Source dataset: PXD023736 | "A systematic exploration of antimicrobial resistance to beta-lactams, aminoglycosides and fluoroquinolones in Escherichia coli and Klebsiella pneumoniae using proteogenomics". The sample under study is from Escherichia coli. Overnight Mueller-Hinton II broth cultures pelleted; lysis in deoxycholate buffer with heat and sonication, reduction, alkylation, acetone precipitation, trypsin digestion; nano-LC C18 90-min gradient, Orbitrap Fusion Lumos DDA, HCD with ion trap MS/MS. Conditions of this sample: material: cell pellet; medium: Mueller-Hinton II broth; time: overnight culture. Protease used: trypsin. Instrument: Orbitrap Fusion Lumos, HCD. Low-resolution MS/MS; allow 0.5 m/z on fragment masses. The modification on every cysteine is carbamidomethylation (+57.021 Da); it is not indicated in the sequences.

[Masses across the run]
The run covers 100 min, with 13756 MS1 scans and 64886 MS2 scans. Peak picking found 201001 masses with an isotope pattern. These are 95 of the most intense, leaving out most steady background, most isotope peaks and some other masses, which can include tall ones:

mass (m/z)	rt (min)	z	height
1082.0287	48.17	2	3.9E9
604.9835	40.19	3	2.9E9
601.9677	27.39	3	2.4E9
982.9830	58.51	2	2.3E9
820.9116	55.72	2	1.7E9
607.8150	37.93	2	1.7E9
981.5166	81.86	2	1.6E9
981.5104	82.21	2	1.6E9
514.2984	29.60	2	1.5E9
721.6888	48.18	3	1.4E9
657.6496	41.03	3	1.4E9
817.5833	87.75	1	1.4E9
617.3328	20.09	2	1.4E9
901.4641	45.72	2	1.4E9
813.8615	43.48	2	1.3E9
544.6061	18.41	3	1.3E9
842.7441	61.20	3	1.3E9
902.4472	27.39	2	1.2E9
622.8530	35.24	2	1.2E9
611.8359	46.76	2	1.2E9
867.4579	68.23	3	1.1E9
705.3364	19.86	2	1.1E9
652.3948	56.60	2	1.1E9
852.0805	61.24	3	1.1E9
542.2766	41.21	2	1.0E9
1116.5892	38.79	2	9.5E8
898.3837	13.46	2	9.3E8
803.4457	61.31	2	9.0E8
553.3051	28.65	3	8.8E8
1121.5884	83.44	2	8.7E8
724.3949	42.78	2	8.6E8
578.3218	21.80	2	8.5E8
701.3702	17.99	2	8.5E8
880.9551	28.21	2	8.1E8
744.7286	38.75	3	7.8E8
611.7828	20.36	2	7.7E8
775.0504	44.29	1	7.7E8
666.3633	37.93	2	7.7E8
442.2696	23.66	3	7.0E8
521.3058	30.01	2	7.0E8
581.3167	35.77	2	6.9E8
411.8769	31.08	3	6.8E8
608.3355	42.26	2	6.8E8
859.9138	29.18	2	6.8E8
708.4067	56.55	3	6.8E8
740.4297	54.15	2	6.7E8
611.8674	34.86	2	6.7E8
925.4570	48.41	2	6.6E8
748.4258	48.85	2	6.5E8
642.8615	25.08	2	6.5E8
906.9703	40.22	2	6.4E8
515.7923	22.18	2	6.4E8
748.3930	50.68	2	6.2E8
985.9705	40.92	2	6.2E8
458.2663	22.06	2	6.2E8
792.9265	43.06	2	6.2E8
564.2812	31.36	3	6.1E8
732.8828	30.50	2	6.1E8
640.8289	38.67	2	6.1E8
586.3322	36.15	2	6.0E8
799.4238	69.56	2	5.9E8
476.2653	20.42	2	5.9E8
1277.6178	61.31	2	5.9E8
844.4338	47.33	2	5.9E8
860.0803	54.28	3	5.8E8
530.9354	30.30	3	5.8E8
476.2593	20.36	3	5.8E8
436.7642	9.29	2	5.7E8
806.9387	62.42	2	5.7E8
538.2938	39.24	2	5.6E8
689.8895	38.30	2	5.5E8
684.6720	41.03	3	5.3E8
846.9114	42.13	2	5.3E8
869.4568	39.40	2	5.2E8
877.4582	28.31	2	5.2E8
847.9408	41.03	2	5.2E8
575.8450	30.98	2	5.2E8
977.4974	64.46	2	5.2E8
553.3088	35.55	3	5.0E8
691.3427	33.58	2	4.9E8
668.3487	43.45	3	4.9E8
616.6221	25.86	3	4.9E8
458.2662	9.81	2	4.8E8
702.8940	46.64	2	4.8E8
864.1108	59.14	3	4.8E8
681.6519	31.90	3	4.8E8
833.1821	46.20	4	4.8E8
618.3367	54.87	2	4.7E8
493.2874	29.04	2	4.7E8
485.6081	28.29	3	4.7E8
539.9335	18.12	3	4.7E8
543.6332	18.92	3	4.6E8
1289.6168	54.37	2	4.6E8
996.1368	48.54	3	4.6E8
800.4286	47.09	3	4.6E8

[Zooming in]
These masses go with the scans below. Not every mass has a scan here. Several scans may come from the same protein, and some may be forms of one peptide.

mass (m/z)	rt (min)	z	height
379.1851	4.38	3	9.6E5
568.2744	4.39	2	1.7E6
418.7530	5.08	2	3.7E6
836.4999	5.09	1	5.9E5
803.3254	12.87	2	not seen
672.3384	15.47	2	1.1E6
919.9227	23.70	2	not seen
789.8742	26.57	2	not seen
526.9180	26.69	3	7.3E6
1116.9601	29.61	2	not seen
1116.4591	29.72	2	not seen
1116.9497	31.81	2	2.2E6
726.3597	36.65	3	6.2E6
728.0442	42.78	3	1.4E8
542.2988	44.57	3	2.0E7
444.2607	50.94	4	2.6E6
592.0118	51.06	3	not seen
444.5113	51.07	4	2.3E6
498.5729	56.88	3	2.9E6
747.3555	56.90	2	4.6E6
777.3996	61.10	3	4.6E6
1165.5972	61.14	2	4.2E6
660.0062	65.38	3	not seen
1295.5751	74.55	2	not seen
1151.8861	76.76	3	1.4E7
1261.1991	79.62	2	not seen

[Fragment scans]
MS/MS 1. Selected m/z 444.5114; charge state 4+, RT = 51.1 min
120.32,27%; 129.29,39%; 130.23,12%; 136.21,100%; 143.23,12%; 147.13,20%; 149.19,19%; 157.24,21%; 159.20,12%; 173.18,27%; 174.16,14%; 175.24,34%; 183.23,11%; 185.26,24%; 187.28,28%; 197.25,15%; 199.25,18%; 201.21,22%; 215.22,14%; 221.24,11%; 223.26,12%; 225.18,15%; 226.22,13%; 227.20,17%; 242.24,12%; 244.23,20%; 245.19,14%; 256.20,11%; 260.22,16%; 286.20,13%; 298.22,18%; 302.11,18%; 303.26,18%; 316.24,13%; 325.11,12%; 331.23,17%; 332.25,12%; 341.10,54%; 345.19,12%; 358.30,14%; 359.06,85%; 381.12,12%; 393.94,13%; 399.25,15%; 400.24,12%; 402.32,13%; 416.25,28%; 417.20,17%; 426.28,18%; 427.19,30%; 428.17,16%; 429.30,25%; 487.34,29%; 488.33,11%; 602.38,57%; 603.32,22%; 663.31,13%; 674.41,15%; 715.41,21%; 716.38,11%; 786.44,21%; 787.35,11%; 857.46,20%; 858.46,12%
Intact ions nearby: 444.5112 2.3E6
Top candidate: YGDKVQLLAAIDALKR as its M+1 isotope, 99%
Ion assignments:
136.21 imm(Y)
175.24 y1
286.20 y2-17
358.30 y6^2
399.25 y3-17
416.25 y3
429.30 y8^2
487.34 y4
488.33 y4 iso1
602.38 y5
603.32 y5 iso1
663.31 a6
715.41 y6
716.38 y6 iso1
786.44 y7
857.46 y8
858.46 y8 iso1

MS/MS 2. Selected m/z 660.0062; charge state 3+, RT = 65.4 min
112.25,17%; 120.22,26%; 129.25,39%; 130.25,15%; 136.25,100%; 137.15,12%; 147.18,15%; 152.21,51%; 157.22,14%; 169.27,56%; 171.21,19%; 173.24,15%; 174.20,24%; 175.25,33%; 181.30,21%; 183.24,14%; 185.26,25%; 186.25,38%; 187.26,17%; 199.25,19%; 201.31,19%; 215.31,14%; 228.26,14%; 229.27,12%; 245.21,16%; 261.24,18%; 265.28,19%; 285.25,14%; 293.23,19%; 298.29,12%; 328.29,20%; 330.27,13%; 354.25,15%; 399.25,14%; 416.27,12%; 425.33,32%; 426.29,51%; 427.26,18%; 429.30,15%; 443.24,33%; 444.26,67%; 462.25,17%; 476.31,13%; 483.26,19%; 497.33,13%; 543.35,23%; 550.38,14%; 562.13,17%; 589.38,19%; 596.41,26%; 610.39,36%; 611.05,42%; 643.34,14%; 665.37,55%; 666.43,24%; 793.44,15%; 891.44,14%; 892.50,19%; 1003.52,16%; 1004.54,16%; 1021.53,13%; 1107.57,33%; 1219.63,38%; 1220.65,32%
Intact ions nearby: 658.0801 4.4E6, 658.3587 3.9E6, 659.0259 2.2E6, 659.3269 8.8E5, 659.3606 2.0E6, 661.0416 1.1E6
Top candidate: YW[Trp->Kynurenin]EYIPTEVKPFFVR, 90%
Ion assignments:
120.22 imm(F)
136.25 imm(Y)
175.25 y1
298.29 y7^3
354.25 b2
483.26 b3
550.38 y4-18
562.13 y9^2
610.39 y10^2
665.37 y5
666.43 y5 iso1
793.44 y6
892.50 y7
1021.53 y8
1219.63 y10
1220.65 y10 iso1

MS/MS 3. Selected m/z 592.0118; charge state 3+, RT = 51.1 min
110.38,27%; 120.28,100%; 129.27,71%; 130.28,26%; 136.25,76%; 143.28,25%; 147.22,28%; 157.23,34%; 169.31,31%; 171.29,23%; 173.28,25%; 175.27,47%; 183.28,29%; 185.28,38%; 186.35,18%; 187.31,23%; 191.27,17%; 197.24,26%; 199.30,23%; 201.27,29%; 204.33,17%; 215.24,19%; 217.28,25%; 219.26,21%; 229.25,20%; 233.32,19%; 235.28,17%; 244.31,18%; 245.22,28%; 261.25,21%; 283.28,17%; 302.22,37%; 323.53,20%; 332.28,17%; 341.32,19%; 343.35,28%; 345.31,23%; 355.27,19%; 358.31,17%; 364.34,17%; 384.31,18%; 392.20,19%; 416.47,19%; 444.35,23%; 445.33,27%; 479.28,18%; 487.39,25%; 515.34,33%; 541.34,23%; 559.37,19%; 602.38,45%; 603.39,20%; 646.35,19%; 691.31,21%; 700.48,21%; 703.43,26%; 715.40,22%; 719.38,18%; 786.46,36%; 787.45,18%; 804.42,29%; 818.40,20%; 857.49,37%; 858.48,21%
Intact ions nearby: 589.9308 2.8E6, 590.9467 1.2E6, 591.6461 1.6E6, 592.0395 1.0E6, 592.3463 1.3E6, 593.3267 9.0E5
Top candidate: YGDKVQLLAAIDALKR, 99%
Ion assignments:
136.25 imm(Y)
175.27 y1
244.31 y4^2
487.39 y4
602.38 y5
603.39 y5 iso1
691.31 b6
715.40 y6
786.46 y7
787.45 y7 iso1
804.42 b7
857.49 y8
858.48 y8 iso1

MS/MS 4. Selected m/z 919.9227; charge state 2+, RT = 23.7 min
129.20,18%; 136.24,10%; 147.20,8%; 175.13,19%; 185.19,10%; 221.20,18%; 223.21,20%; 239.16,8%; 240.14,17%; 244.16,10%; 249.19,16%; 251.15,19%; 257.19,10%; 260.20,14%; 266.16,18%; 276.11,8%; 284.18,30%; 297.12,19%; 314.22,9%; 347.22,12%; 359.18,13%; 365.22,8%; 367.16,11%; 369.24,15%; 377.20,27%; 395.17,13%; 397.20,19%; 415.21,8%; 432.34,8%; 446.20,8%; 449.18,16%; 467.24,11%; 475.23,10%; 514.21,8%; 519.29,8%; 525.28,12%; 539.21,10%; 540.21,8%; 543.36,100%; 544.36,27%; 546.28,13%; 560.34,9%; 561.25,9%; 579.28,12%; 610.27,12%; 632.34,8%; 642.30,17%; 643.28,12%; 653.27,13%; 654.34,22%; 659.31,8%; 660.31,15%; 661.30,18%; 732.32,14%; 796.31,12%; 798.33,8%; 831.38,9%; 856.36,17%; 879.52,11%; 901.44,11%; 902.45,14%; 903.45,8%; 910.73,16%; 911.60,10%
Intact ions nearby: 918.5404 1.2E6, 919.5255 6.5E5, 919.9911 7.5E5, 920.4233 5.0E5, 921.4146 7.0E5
Top candidate: QQGCTLQQVADASGM[Oxidation]TK, 98%
Ion assignments:
129.20 y1-18
147.20 y1
239.16 b2-18
240.14 b2-17
257.19 b2
297.12 b3-17
314.22 b3
377.20 y3-18
395.17 y3
446.20 a4
539.21 y5
610.27 y6
660.31 a6
796.31 y8
798.33 b7-18

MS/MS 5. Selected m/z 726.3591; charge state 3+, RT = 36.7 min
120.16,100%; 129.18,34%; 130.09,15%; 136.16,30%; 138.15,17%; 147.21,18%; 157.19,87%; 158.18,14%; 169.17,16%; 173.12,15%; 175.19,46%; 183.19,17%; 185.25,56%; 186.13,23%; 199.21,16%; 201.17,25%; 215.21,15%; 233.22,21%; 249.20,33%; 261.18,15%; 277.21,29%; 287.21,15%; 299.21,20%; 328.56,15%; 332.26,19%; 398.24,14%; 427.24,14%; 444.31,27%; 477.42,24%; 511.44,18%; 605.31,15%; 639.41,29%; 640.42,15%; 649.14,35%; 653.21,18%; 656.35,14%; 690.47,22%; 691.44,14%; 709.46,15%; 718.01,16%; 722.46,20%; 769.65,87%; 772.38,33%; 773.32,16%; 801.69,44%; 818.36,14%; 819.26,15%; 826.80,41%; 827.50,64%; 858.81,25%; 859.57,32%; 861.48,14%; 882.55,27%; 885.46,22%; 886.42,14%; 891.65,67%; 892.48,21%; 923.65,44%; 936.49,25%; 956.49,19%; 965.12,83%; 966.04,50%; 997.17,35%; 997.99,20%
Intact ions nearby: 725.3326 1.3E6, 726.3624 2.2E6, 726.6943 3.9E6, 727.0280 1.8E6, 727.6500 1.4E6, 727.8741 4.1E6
Top candidate: ALFEDSAM[Oxidation]SQQPTVPDRLR, 99%
Ion assignments:
120.16 imm(F)
157.19 a2 or y1-18
175.19 y1
185.25 b2
332.26 b3
444.31 y3
477.42 y8^2
605.31 y10^2
639.41 y5-17
640.42 y5-17 iso1
649.14 y11^2
656.35 y5
722.46 y12^2
801.69 y14^2
923.65 y16^2
936.49 b17-18^2 or y8-17
997.17 y17^2

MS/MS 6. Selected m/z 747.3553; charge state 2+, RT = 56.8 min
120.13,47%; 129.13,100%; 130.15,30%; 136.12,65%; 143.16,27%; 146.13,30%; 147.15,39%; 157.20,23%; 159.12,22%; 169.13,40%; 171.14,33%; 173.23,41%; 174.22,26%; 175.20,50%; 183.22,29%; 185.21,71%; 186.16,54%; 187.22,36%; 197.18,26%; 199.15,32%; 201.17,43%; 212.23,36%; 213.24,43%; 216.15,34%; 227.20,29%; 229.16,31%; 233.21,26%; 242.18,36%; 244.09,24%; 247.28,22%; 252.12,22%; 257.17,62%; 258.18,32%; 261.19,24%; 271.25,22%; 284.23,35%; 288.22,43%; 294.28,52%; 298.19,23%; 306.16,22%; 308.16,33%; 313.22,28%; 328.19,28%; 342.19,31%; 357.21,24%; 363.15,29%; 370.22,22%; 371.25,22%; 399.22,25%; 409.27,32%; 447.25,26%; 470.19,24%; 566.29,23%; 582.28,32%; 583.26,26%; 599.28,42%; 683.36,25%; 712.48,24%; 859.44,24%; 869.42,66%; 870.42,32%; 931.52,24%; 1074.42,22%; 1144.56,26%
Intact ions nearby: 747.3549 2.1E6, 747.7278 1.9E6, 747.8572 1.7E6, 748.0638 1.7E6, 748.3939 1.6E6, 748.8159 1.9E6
Top candidate: AGQYSQFIW[Trp->Kynurenin]DFK, 90%
Ion assignments:
120.13 imm(F)
129.13 b2
136.12 imm(Y)
147.15 y1
229.16 a3
257.17 b3
294.28 y2
409.27 y3
599.28 y4
683.36 y10^2
712.48 y5
859.44 y6
1074.42 y8

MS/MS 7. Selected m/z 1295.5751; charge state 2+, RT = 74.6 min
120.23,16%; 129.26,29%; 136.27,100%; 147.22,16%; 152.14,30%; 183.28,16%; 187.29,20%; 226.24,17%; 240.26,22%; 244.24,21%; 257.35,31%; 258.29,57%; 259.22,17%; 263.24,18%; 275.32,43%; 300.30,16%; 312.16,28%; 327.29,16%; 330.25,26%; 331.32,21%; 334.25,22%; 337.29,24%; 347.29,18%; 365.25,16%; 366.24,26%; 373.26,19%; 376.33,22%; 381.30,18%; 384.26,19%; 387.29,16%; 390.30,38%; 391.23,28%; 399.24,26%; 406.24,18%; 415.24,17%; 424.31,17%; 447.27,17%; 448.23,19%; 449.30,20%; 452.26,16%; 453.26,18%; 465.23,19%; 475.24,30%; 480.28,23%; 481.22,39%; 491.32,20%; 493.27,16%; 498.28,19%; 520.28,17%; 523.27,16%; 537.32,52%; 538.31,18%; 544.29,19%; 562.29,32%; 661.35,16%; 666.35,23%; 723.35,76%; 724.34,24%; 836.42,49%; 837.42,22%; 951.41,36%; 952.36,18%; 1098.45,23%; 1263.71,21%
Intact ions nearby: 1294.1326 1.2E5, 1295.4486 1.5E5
Top candidate: GASGGYSVGYDSYDLFDLGEFDQK, 90%
Ion assignments:
120.23 imm(F)
129.26 b2 or y1-18
136.27 imm(Y)
147.22 y1
257.35 y2-18
275.32 y2
312.16 b5-18
330.25 b5
373.26 y3-17
390.30 y3
465.23 a6
475.24 b6-18
493.27 b6
520.28 y4-17
537.32 y4
538.31 y4 iso1
562.29 b7-18
661.35 b8-18
666.35 y5
723.35 y6
724.34 y6 iso1
836.42 y7
837.42 y7 iso1
951.41 y8
952.36 y8 iso1
1098.45 y9

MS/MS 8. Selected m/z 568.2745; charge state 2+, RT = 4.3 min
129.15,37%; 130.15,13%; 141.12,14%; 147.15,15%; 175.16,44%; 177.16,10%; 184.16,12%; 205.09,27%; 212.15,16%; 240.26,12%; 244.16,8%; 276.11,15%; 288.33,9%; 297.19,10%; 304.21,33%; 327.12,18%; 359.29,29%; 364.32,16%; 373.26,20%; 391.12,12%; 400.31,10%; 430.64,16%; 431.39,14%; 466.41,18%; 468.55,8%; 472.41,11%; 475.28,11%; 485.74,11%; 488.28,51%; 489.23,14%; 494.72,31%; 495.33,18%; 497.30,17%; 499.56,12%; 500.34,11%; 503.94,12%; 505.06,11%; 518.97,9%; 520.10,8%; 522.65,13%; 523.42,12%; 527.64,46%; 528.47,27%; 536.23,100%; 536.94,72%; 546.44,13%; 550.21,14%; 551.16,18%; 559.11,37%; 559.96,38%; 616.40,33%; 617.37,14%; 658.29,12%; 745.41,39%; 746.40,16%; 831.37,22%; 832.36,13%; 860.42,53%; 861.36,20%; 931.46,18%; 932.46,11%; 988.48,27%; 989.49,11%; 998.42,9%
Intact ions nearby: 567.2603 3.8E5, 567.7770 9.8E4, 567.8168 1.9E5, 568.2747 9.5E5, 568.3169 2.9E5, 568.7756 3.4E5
Top candidate: M[Oxidation]GADEKEAIR, 99%
Ion assignments:
175.16 y1
177.16 a2
205.09 b2
276.11 b3
288.33 y2
359.29 y3
391.12 b4
466.41 y8^2
488.28 y4
489.23 y4 iso1
494.72 y9^2
559.11 precursor-18^2
616.40 y5
617.37 y5 iso1
745.41 y6
746.40 y6 iso1
831.37 b8-17
832.36 b8-17 iso1
860.42 y7
861.36 y7 iso1
931.46 y8
932.46 y8 iso1
988.48 y9
989.49 y9 iso1

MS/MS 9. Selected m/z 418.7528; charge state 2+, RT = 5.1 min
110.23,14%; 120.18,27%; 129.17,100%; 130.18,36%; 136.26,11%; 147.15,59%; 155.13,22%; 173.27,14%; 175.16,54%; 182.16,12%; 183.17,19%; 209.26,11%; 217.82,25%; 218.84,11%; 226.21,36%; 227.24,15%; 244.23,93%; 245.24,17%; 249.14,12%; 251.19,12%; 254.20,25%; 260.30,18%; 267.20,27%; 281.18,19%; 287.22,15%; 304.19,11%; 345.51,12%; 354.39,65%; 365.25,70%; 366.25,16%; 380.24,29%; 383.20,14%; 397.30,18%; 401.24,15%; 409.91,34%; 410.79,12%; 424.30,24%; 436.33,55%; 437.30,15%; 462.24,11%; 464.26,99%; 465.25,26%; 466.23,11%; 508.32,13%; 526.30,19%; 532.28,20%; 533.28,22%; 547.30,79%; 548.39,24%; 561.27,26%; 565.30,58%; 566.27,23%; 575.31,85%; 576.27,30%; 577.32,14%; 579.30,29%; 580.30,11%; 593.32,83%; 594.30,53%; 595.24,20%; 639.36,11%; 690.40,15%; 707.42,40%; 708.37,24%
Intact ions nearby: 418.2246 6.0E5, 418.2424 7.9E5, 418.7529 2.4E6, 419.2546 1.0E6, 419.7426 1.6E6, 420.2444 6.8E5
Top candidate: EPRPLPK, 99%
Ion assignments:
129.17 y1-18
147.15 y1
226.21 y2-18
244.23 y2
354.39 y6^2
365.25 b3-18
383.20 b3
409.91 precursor-18^2
462.24 b4-18
575.31 b5-18
576.27 b5-18 iso1
593.32 b5
690.40 b6
707.42 y6

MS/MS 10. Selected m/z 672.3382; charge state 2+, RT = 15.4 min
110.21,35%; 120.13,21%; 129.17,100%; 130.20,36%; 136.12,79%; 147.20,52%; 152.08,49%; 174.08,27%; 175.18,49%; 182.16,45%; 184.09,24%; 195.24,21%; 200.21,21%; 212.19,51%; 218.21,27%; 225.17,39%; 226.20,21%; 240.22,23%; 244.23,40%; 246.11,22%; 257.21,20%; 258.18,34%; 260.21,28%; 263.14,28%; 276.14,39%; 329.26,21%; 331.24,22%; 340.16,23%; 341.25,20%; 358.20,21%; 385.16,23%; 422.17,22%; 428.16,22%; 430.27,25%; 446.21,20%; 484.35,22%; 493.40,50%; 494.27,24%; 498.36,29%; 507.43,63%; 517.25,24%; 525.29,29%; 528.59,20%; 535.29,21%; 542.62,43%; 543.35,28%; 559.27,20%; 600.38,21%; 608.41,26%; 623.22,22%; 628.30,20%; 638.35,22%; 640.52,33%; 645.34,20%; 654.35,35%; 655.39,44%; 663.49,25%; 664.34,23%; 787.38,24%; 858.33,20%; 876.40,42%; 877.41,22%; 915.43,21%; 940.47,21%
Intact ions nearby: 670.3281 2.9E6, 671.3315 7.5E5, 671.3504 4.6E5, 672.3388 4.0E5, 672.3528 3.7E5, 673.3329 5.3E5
Top candidate: M[Oxidation]KQYLELM[Oxidation]QK, 99%
Ion assignments:
120.13 a1
129.17 y1-18
136.12 imm(Y)
147.20 y1
257.21 y2-18
258.18 b2-18 or y2-17
276.14 b2
422.17 y3
517.25 y4-18
535.29 y4
663.49 precursor-18^2
940.47 y7

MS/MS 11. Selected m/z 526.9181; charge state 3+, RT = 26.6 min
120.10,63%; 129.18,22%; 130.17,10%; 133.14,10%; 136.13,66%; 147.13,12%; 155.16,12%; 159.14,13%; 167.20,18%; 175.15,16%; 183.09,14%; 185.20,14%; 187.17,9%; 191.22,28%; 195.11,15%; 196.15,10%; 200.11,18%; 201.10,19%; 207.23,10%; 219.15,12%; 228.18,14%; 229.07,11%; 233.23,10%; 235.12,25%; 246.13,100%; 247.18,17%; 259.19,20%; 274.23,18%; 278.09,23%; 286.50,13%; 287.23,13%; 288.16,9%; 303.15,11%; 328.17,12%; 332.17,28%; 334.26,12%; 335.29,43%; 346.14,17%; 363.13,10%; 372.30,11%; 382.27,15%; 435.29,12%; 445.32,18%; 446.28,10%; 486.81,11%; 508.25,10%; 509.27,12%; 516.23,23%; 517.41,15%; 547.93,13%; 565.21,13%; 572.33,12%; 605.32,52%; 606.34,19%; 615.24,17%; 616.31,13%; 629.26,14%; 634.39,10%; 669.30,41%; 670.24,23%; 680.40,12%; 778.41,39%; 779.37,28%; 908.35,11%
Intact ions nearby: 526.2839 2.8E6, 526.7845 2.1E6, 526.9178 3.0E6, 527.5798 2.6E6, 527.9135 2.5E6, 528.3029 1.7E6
Top candidate: EM[Oxidation]SAQAYLPHM[Oxidation]LR, 99%
Ion assignments:
136.13 imm(Y)
175.15 y1
335.29 y5^2
346.14 b3-18
435.29 y3 or b4
572.33 y4
634.39 b6
669.30 y5
670.24 y5 iso1

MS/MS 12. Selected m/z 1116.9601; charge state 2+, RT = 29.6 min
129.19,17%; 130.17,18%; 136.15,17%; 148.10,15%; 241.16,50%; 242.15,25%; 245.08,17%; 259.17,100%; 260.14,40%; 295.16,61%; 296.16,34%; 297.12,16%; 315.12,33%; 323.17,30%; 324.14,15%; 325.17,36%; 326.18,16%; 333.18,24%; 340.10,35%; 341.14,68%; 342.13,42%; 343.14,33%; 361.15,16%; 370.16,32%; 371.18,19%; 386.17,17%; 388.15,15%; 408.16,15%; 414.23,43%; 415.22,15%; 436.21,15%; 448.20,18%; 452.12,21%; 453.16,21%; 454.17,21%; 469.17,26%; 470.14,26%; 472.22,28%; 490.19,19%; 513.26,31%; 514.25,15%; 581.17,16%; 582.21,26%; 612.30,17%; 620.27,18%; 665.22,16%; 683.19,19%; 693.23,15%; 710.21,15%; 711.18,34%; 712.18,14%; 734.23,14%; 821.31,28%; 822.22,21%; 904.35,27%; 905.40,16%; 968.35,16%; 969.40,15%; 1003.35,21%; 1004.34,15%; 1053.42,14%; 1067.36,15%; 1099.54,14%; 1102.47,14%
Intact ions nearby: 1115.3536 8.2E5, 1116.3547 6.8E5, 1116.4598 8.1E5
Top candidate: SGTDEYPGCVVVM[Oxidation]SNGDDGEK as its M+1 isotope, 90%
Ion assignments:
129.19 y1-18
130.17 y1-17
136.15 imm(Y)
333.18 y3
361.15 b4
448.20 y4
472.22 b5-18
490.19 b5
620.27 y6
734.23 y7
821.31 y8
968.35 y9
1067.36 y10

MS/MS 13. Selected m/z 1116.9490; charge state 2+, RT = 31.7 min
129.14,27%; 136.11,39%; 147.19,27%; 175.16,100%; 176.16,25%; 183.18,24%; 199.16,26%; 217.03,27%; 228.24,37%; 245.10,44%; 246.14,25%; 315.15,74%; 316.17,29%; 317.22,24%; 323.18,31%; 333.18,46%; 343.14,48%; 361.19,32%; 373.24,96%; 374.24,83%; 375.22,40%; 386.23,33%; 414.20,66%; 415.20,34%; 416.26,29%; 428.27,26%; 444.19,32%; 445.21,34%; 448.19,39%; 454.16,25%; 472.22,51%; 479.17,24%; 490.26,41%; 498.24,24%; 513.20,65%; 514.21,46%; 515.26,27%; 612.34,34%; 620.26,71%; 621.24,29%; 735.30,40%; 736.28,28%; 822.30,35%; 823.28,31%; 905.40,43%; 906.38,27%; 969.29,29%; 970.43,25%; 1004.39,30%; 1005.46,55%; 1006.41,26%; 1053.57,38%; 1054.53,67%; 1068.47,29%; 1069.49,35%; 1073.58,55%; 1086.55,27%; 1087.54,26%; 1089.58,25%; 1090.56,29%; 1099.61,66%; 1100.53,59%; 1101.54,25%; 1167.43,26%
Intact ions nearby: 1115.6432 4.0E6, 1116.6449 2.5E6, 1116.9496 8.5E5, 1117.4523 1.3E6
Top candidate: SGTDEYPGCVVVM[Oxidation]SN[Deamidated]GDDGEK, 95%
Ion assignments:
129.14 y1-18
136.11 imm(Y)
147.19 y1
246.14 b3
333.18 y3
343.14 b4-18
361.19 b4
448.19 y4
472.22 b5-18
490.26 b5
620.26 y6
621.24 y6 iso1
735.30 y7
822.30 y8
969.29 y9
1068.47 y10
1073.58 y20^2
1167.43 y11

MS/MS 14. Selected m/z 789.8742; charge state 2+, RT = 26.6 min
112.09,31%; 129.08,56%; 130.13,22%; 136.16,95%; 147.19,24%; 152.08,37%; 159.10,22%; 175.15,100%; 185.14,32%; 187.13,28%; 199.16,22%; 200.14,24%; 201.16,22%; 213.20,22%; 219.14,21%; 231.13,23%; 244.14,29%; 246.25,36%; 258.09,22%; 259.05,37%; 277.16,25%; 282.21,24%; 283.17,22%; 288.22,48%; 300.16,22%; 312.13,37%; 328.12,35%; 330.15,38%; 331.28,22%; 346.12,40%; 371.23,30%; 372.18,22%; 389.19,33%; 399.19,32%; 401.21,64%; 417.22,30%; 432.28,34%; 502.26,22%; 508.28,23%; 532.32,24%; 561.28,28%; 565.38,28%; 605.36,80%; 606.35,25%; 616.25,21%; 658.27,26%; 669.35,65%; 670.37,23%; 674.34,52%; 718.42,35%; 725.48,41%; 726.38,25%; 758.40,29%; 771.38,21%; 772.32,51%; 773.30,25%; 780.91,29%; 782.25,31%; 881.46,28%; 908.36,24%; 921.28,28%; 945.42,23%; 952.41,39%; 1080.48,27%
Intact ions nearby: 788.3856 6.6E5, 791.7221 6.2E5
Top candidate: EM[Oxidation]SAQAYLPHM[Oxidation]LR, 98%
Ion assignments:
136.16 imm(Y)
175.15 y1
259.05 b2-18
277.16 b2
288.22 y2
346.12 b3-18
417.22 y3-18 or b4-18
616.25 b6-18
669.35 y5
670.37 y5 iso1
725.48 y12^2
780.91 precursor-18^2
782.25 y6
945.42 y7

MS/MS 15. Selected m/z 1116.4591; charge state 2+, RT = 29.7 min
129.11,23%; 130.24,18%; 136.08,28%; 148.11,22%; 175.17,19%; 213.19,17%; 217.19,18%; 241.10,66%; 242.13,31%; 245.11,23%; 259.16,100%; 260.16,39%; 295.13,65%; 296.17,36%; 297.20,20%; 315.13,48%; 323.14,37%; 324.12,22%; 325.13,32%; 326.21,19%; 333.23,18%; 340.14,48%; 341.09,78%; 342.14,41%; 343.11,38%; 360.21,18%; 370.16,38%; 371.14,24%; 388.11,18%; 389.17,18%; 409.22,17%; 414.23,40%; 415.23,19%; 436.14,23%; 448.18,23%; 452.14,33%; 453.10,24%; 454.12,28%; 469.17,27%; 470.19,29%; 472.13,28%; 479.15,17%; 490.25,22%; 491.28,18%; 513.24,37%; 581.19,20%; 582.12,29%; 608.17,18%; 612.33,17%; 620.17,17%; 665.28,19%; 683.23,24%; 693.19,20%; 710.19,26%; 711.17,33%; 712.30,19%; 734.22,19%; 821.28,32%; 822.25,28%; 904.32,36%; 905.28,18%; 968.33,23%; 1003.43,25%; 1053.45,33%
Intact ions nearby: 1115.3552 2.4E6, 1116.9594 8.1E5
Relative to scan 13, the neutral mass is about 0.98 Da lighter. The peaks in common include that scan's b5, y3, y4 and y6.
Top candidate: SGTDEYPGCVVVM[Oxidation]SNGDDGEK, 90%
Ion assignments:
129.11 y1-18
136.08 imm(Y)
333.23 y3
448.18 y4
472.13 b5-18
490.25 b5
620.17 y6
734.22 y7
821.28 y8
968.33 y9

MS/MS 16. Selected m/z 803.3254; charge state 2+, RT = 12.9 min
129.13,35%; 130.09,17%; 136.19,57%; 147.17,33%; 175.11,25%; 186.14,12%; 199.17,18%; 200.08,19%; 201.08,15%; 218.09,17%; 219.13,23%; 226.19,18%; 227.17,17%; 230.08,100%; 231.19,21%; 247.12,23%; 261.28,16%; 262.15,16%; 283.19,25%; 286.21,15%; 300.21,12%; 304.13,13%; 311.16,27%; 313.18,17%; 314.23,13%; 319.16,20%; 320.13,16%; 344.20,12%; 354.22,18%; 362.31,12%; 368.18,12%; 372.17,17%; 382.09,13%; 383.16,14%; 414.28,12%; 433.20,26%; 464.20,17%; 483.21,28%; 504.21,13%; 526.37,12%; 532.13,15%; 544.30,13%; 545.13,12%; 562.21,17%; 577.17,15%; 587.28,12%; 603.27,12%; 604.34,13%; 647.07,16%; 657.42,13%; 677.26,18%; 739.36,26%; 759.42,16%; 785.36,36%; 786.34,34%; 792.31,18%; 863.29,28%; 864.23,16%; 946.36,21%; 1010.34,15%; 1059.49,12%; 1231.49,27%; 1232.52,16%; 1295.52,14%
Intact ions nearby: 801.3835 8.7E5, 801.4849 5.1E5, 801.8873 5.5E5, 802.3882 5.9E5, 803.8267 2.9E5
Top candidate: YM[Oxidation]GDIM[Oxidation]ADDENTAK, 99%
Ion assignments:
129.13 y1-18
147.17 y1
200.08 y2-18
218.09 y2
311.16 b2
319.16 y3
368.18 b3
433.20 y4
483.21 b4
562.21 y5
677.26 y6
792.31 y7
863.29 y8
864.23 y8 iso1
1010.34 y9
1295.52 y12

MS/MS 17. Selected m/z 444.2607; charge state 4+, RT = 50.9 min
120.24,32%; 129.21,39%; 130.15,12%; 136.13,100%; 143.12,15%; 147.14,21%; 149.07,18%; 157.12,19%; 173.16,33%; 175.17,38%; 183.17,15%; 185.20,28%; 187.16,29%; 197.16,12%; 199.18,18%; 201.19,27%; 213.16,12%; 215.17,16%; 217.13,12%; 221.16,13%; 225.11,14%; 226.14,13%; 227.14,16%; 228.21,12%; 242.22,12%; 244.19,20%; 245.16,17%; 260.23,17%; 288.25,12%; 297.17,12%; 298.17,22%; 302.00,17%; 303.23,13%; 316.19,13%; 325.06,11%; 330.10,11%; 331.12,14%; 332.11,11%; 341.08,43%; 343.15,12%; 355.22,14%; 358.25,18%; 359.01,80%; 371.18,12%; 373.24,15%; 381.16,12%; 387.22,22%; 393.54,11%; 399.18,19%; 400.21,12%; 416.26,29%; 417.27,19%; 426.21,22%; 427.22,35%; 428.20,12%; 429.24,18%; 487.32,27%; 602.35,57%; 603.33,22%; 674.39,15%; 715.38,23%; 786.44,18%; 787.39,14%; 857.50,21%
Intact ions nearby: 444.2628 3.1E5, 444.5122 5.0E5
The same neutral mass as scan 3, in a different charge state and at about the same time. Recurring here: scan 3's y1, y4, y4^2, y5, y6, y7 and y8.
Top candidate: YGDKVQLLAAIDALKR, 99%
Ion assignments:
136.13 imm(Y)
157.12 y1-18
175.17 y1
221.16 b2
244.19 y4^2
303.23 y2
358.25 y6^2
416.26 y3
429.24 y8^2
487.32 y4
602.35 y5
603.33 y5 iso1
715.38 y6
786.44 y7
857.50 y8

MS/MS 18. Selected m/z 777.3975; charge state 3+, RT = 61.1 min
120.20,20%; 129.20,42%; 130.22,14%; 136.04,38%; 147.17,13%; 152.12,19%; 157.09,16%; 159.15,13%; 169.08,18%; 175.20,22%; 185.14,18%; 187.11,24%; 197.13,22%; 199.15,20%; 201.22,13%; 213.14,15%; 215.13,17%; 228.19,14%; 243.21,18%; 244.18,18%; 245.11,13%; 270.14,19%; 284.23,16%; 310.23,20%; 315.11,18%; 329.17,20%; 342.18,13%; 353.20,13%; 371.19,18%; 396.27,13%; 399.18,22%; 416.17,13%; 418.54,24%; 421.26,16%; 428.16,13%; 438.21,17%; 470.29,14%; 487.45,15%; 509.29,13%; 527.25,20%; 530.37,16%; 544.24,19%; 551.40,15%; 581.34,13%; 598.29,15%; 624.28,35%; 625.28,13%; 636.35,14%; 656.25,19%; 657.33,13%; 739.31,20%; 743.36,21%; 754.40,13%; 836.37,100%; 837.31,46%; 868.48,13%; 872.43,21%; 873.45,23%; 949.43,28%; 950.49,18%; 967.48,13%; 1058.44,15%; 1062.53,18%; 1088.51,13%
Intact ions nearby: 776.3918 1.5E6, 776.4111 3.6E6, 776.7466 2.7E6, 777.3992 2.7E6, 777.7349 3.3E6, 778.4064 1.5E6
Top candidate: GVLEQAGVNVDSVILPDGEQYK, 99%
Ion assignments:
129.20 a2 or y1-18
136.04 imm(Y)
147.17 y1
157.09 b2
270.14 b3
284.23 y4^2
310.23 y2
371.19 a4
399.18 b4
438.21 y3
509.29 b5-18
527.25 b5
581.34 y10^2 or b6-17
598.29 b6
624.28 y5
625.28 y5 iso1
739.31 y6
754.40 b8
836.37 y7
837.31 y7 iso1
868.48 b9
873.45 b18-18^2
949.43 y8
967.48 b10
1062.53 y9

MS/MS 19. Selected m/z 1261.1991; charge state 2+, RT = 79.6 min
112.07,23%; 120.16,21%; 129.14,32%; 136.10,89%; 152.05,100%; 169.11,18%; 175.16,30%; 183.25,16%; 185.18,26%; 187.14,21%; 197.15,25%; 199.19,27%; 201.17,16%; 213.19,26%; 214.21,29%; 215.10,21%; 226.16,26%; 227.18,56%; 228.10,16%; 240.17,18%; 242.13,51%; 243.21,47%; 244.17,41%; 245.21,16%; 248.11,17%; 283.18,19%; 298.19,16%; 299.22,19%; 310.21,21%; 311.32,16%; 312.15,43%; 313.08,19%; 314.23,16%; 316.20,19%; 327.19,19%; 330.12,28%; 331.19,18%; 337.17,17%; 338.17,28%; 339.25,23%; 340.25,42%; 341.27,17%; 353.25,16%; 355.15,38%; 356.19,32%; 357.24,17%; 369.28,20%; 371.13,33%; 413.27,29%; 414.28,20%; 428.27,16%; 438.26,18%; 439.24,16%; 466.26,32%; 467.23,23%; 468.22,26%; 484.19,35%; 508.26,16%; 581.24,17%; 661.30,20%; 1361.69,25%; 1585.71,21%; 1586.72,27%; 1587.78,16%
Top candidate: no peptide assigned

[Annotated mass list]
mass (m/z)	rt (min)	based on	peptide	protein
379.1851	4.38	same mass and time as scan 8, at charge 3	M[Oxidation]GADEKEAIR	amyA
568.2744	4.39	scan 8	M[Oxidation]GADEKEAIR	amyA
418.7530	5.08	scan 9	EPRPLPK	thyA
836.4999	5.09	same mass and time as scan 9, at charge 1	EPRPLPK	thyA
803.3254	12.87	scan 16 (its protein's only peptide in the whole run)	YM[Oxidation]GDIM[Oxidation]ADDENTAK	pqqU (rests on one peptide)
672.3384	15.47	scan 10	M[Oxidation]KQYLELM[Oxidation]QK	thyA
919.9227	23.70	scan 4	QQGCTLQQVADASGM[Oxidation]TK	nadR
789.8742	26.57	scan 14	EM[Oxidation]SAQAYLPHM[Oxidation]LR	aroB
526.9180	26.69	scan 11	EM[Oxidation]SAQAYLPHM[Oxidation]LR	aroB
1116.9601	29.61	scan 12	SGTDEYPGCVVVM[Oxidation]SNGDDGEK as its M+1 isotope	amyA
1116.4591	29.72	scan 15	SGTDEYPGCVVVM[Oxidation]SNGDDGEK	amyA
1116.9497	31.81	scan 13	SGTDEYPGCVVVM[Oxidation]SN[Deamidated]GDDGEK	amyA
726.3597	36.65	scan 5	ALFEDSAM[Oxidation]SQQPTVPDRLR	nadR
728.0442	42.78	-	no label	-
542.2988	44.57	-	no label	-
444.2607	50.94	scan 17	YGDKVQLLAAIDALKR	amyA
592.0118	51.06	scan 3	YGDKVQLLAAIDALKR	amyA
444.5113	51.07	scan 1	YGDKVQLLAAIDALKR as its M+1 isotope	amyA
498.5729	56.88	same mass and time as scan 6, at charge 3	AGQYSQFIW[Trp->Kynurenin]DFK	amyA
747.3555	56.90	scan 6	AGQYSQFIW[Trp->Kynurenin]DFK	amyA
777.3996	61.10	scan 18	GVLEQAGVNVDSVILPDGEQYK	aroB
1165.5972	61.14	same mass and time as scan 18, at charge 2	GVLEQAGVNVDSVILPDGEQYK	aroB
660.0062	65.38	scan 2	YW[Trp->Kynurenin]EYIPTEVKPFFVR	nadR
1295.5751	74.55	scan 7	GASGGYSVGYDSYDLFDLGEFDQK	amyA
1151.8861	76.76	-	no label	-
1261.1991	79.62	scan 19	no label	-

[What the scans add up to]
- Scans 1, 3, 6, 7, 8, 12, 13, 15 and 17: 5 peptides of Cytoplasmic alpha-amylase (amyA, Q8XBB6). These scans cover residues 47-70, 77-92, 107-116, 147-158 and 425-445 of its 495 residues.
- Scans 2, 4 and 5: 3 peptides of Trifunctional NAD biosynthesis/regulator protein NadR (nadR, P27278). These scans cover residues 13-29, 107-125 and 218-232 of its 410 residues.
- Scans 9 and 10: 2 peptides of Thymidylate synthase (thyA, P0A886). These scans cover residues 1-10 and 223-229 of its 264 residues.
- Scans 11, 14 and 18: 2 peptides of 3-dehydroquinate synthase (aroB, Q8X824). These scans cover residues 55-76 and 309-321 of its 362 residues.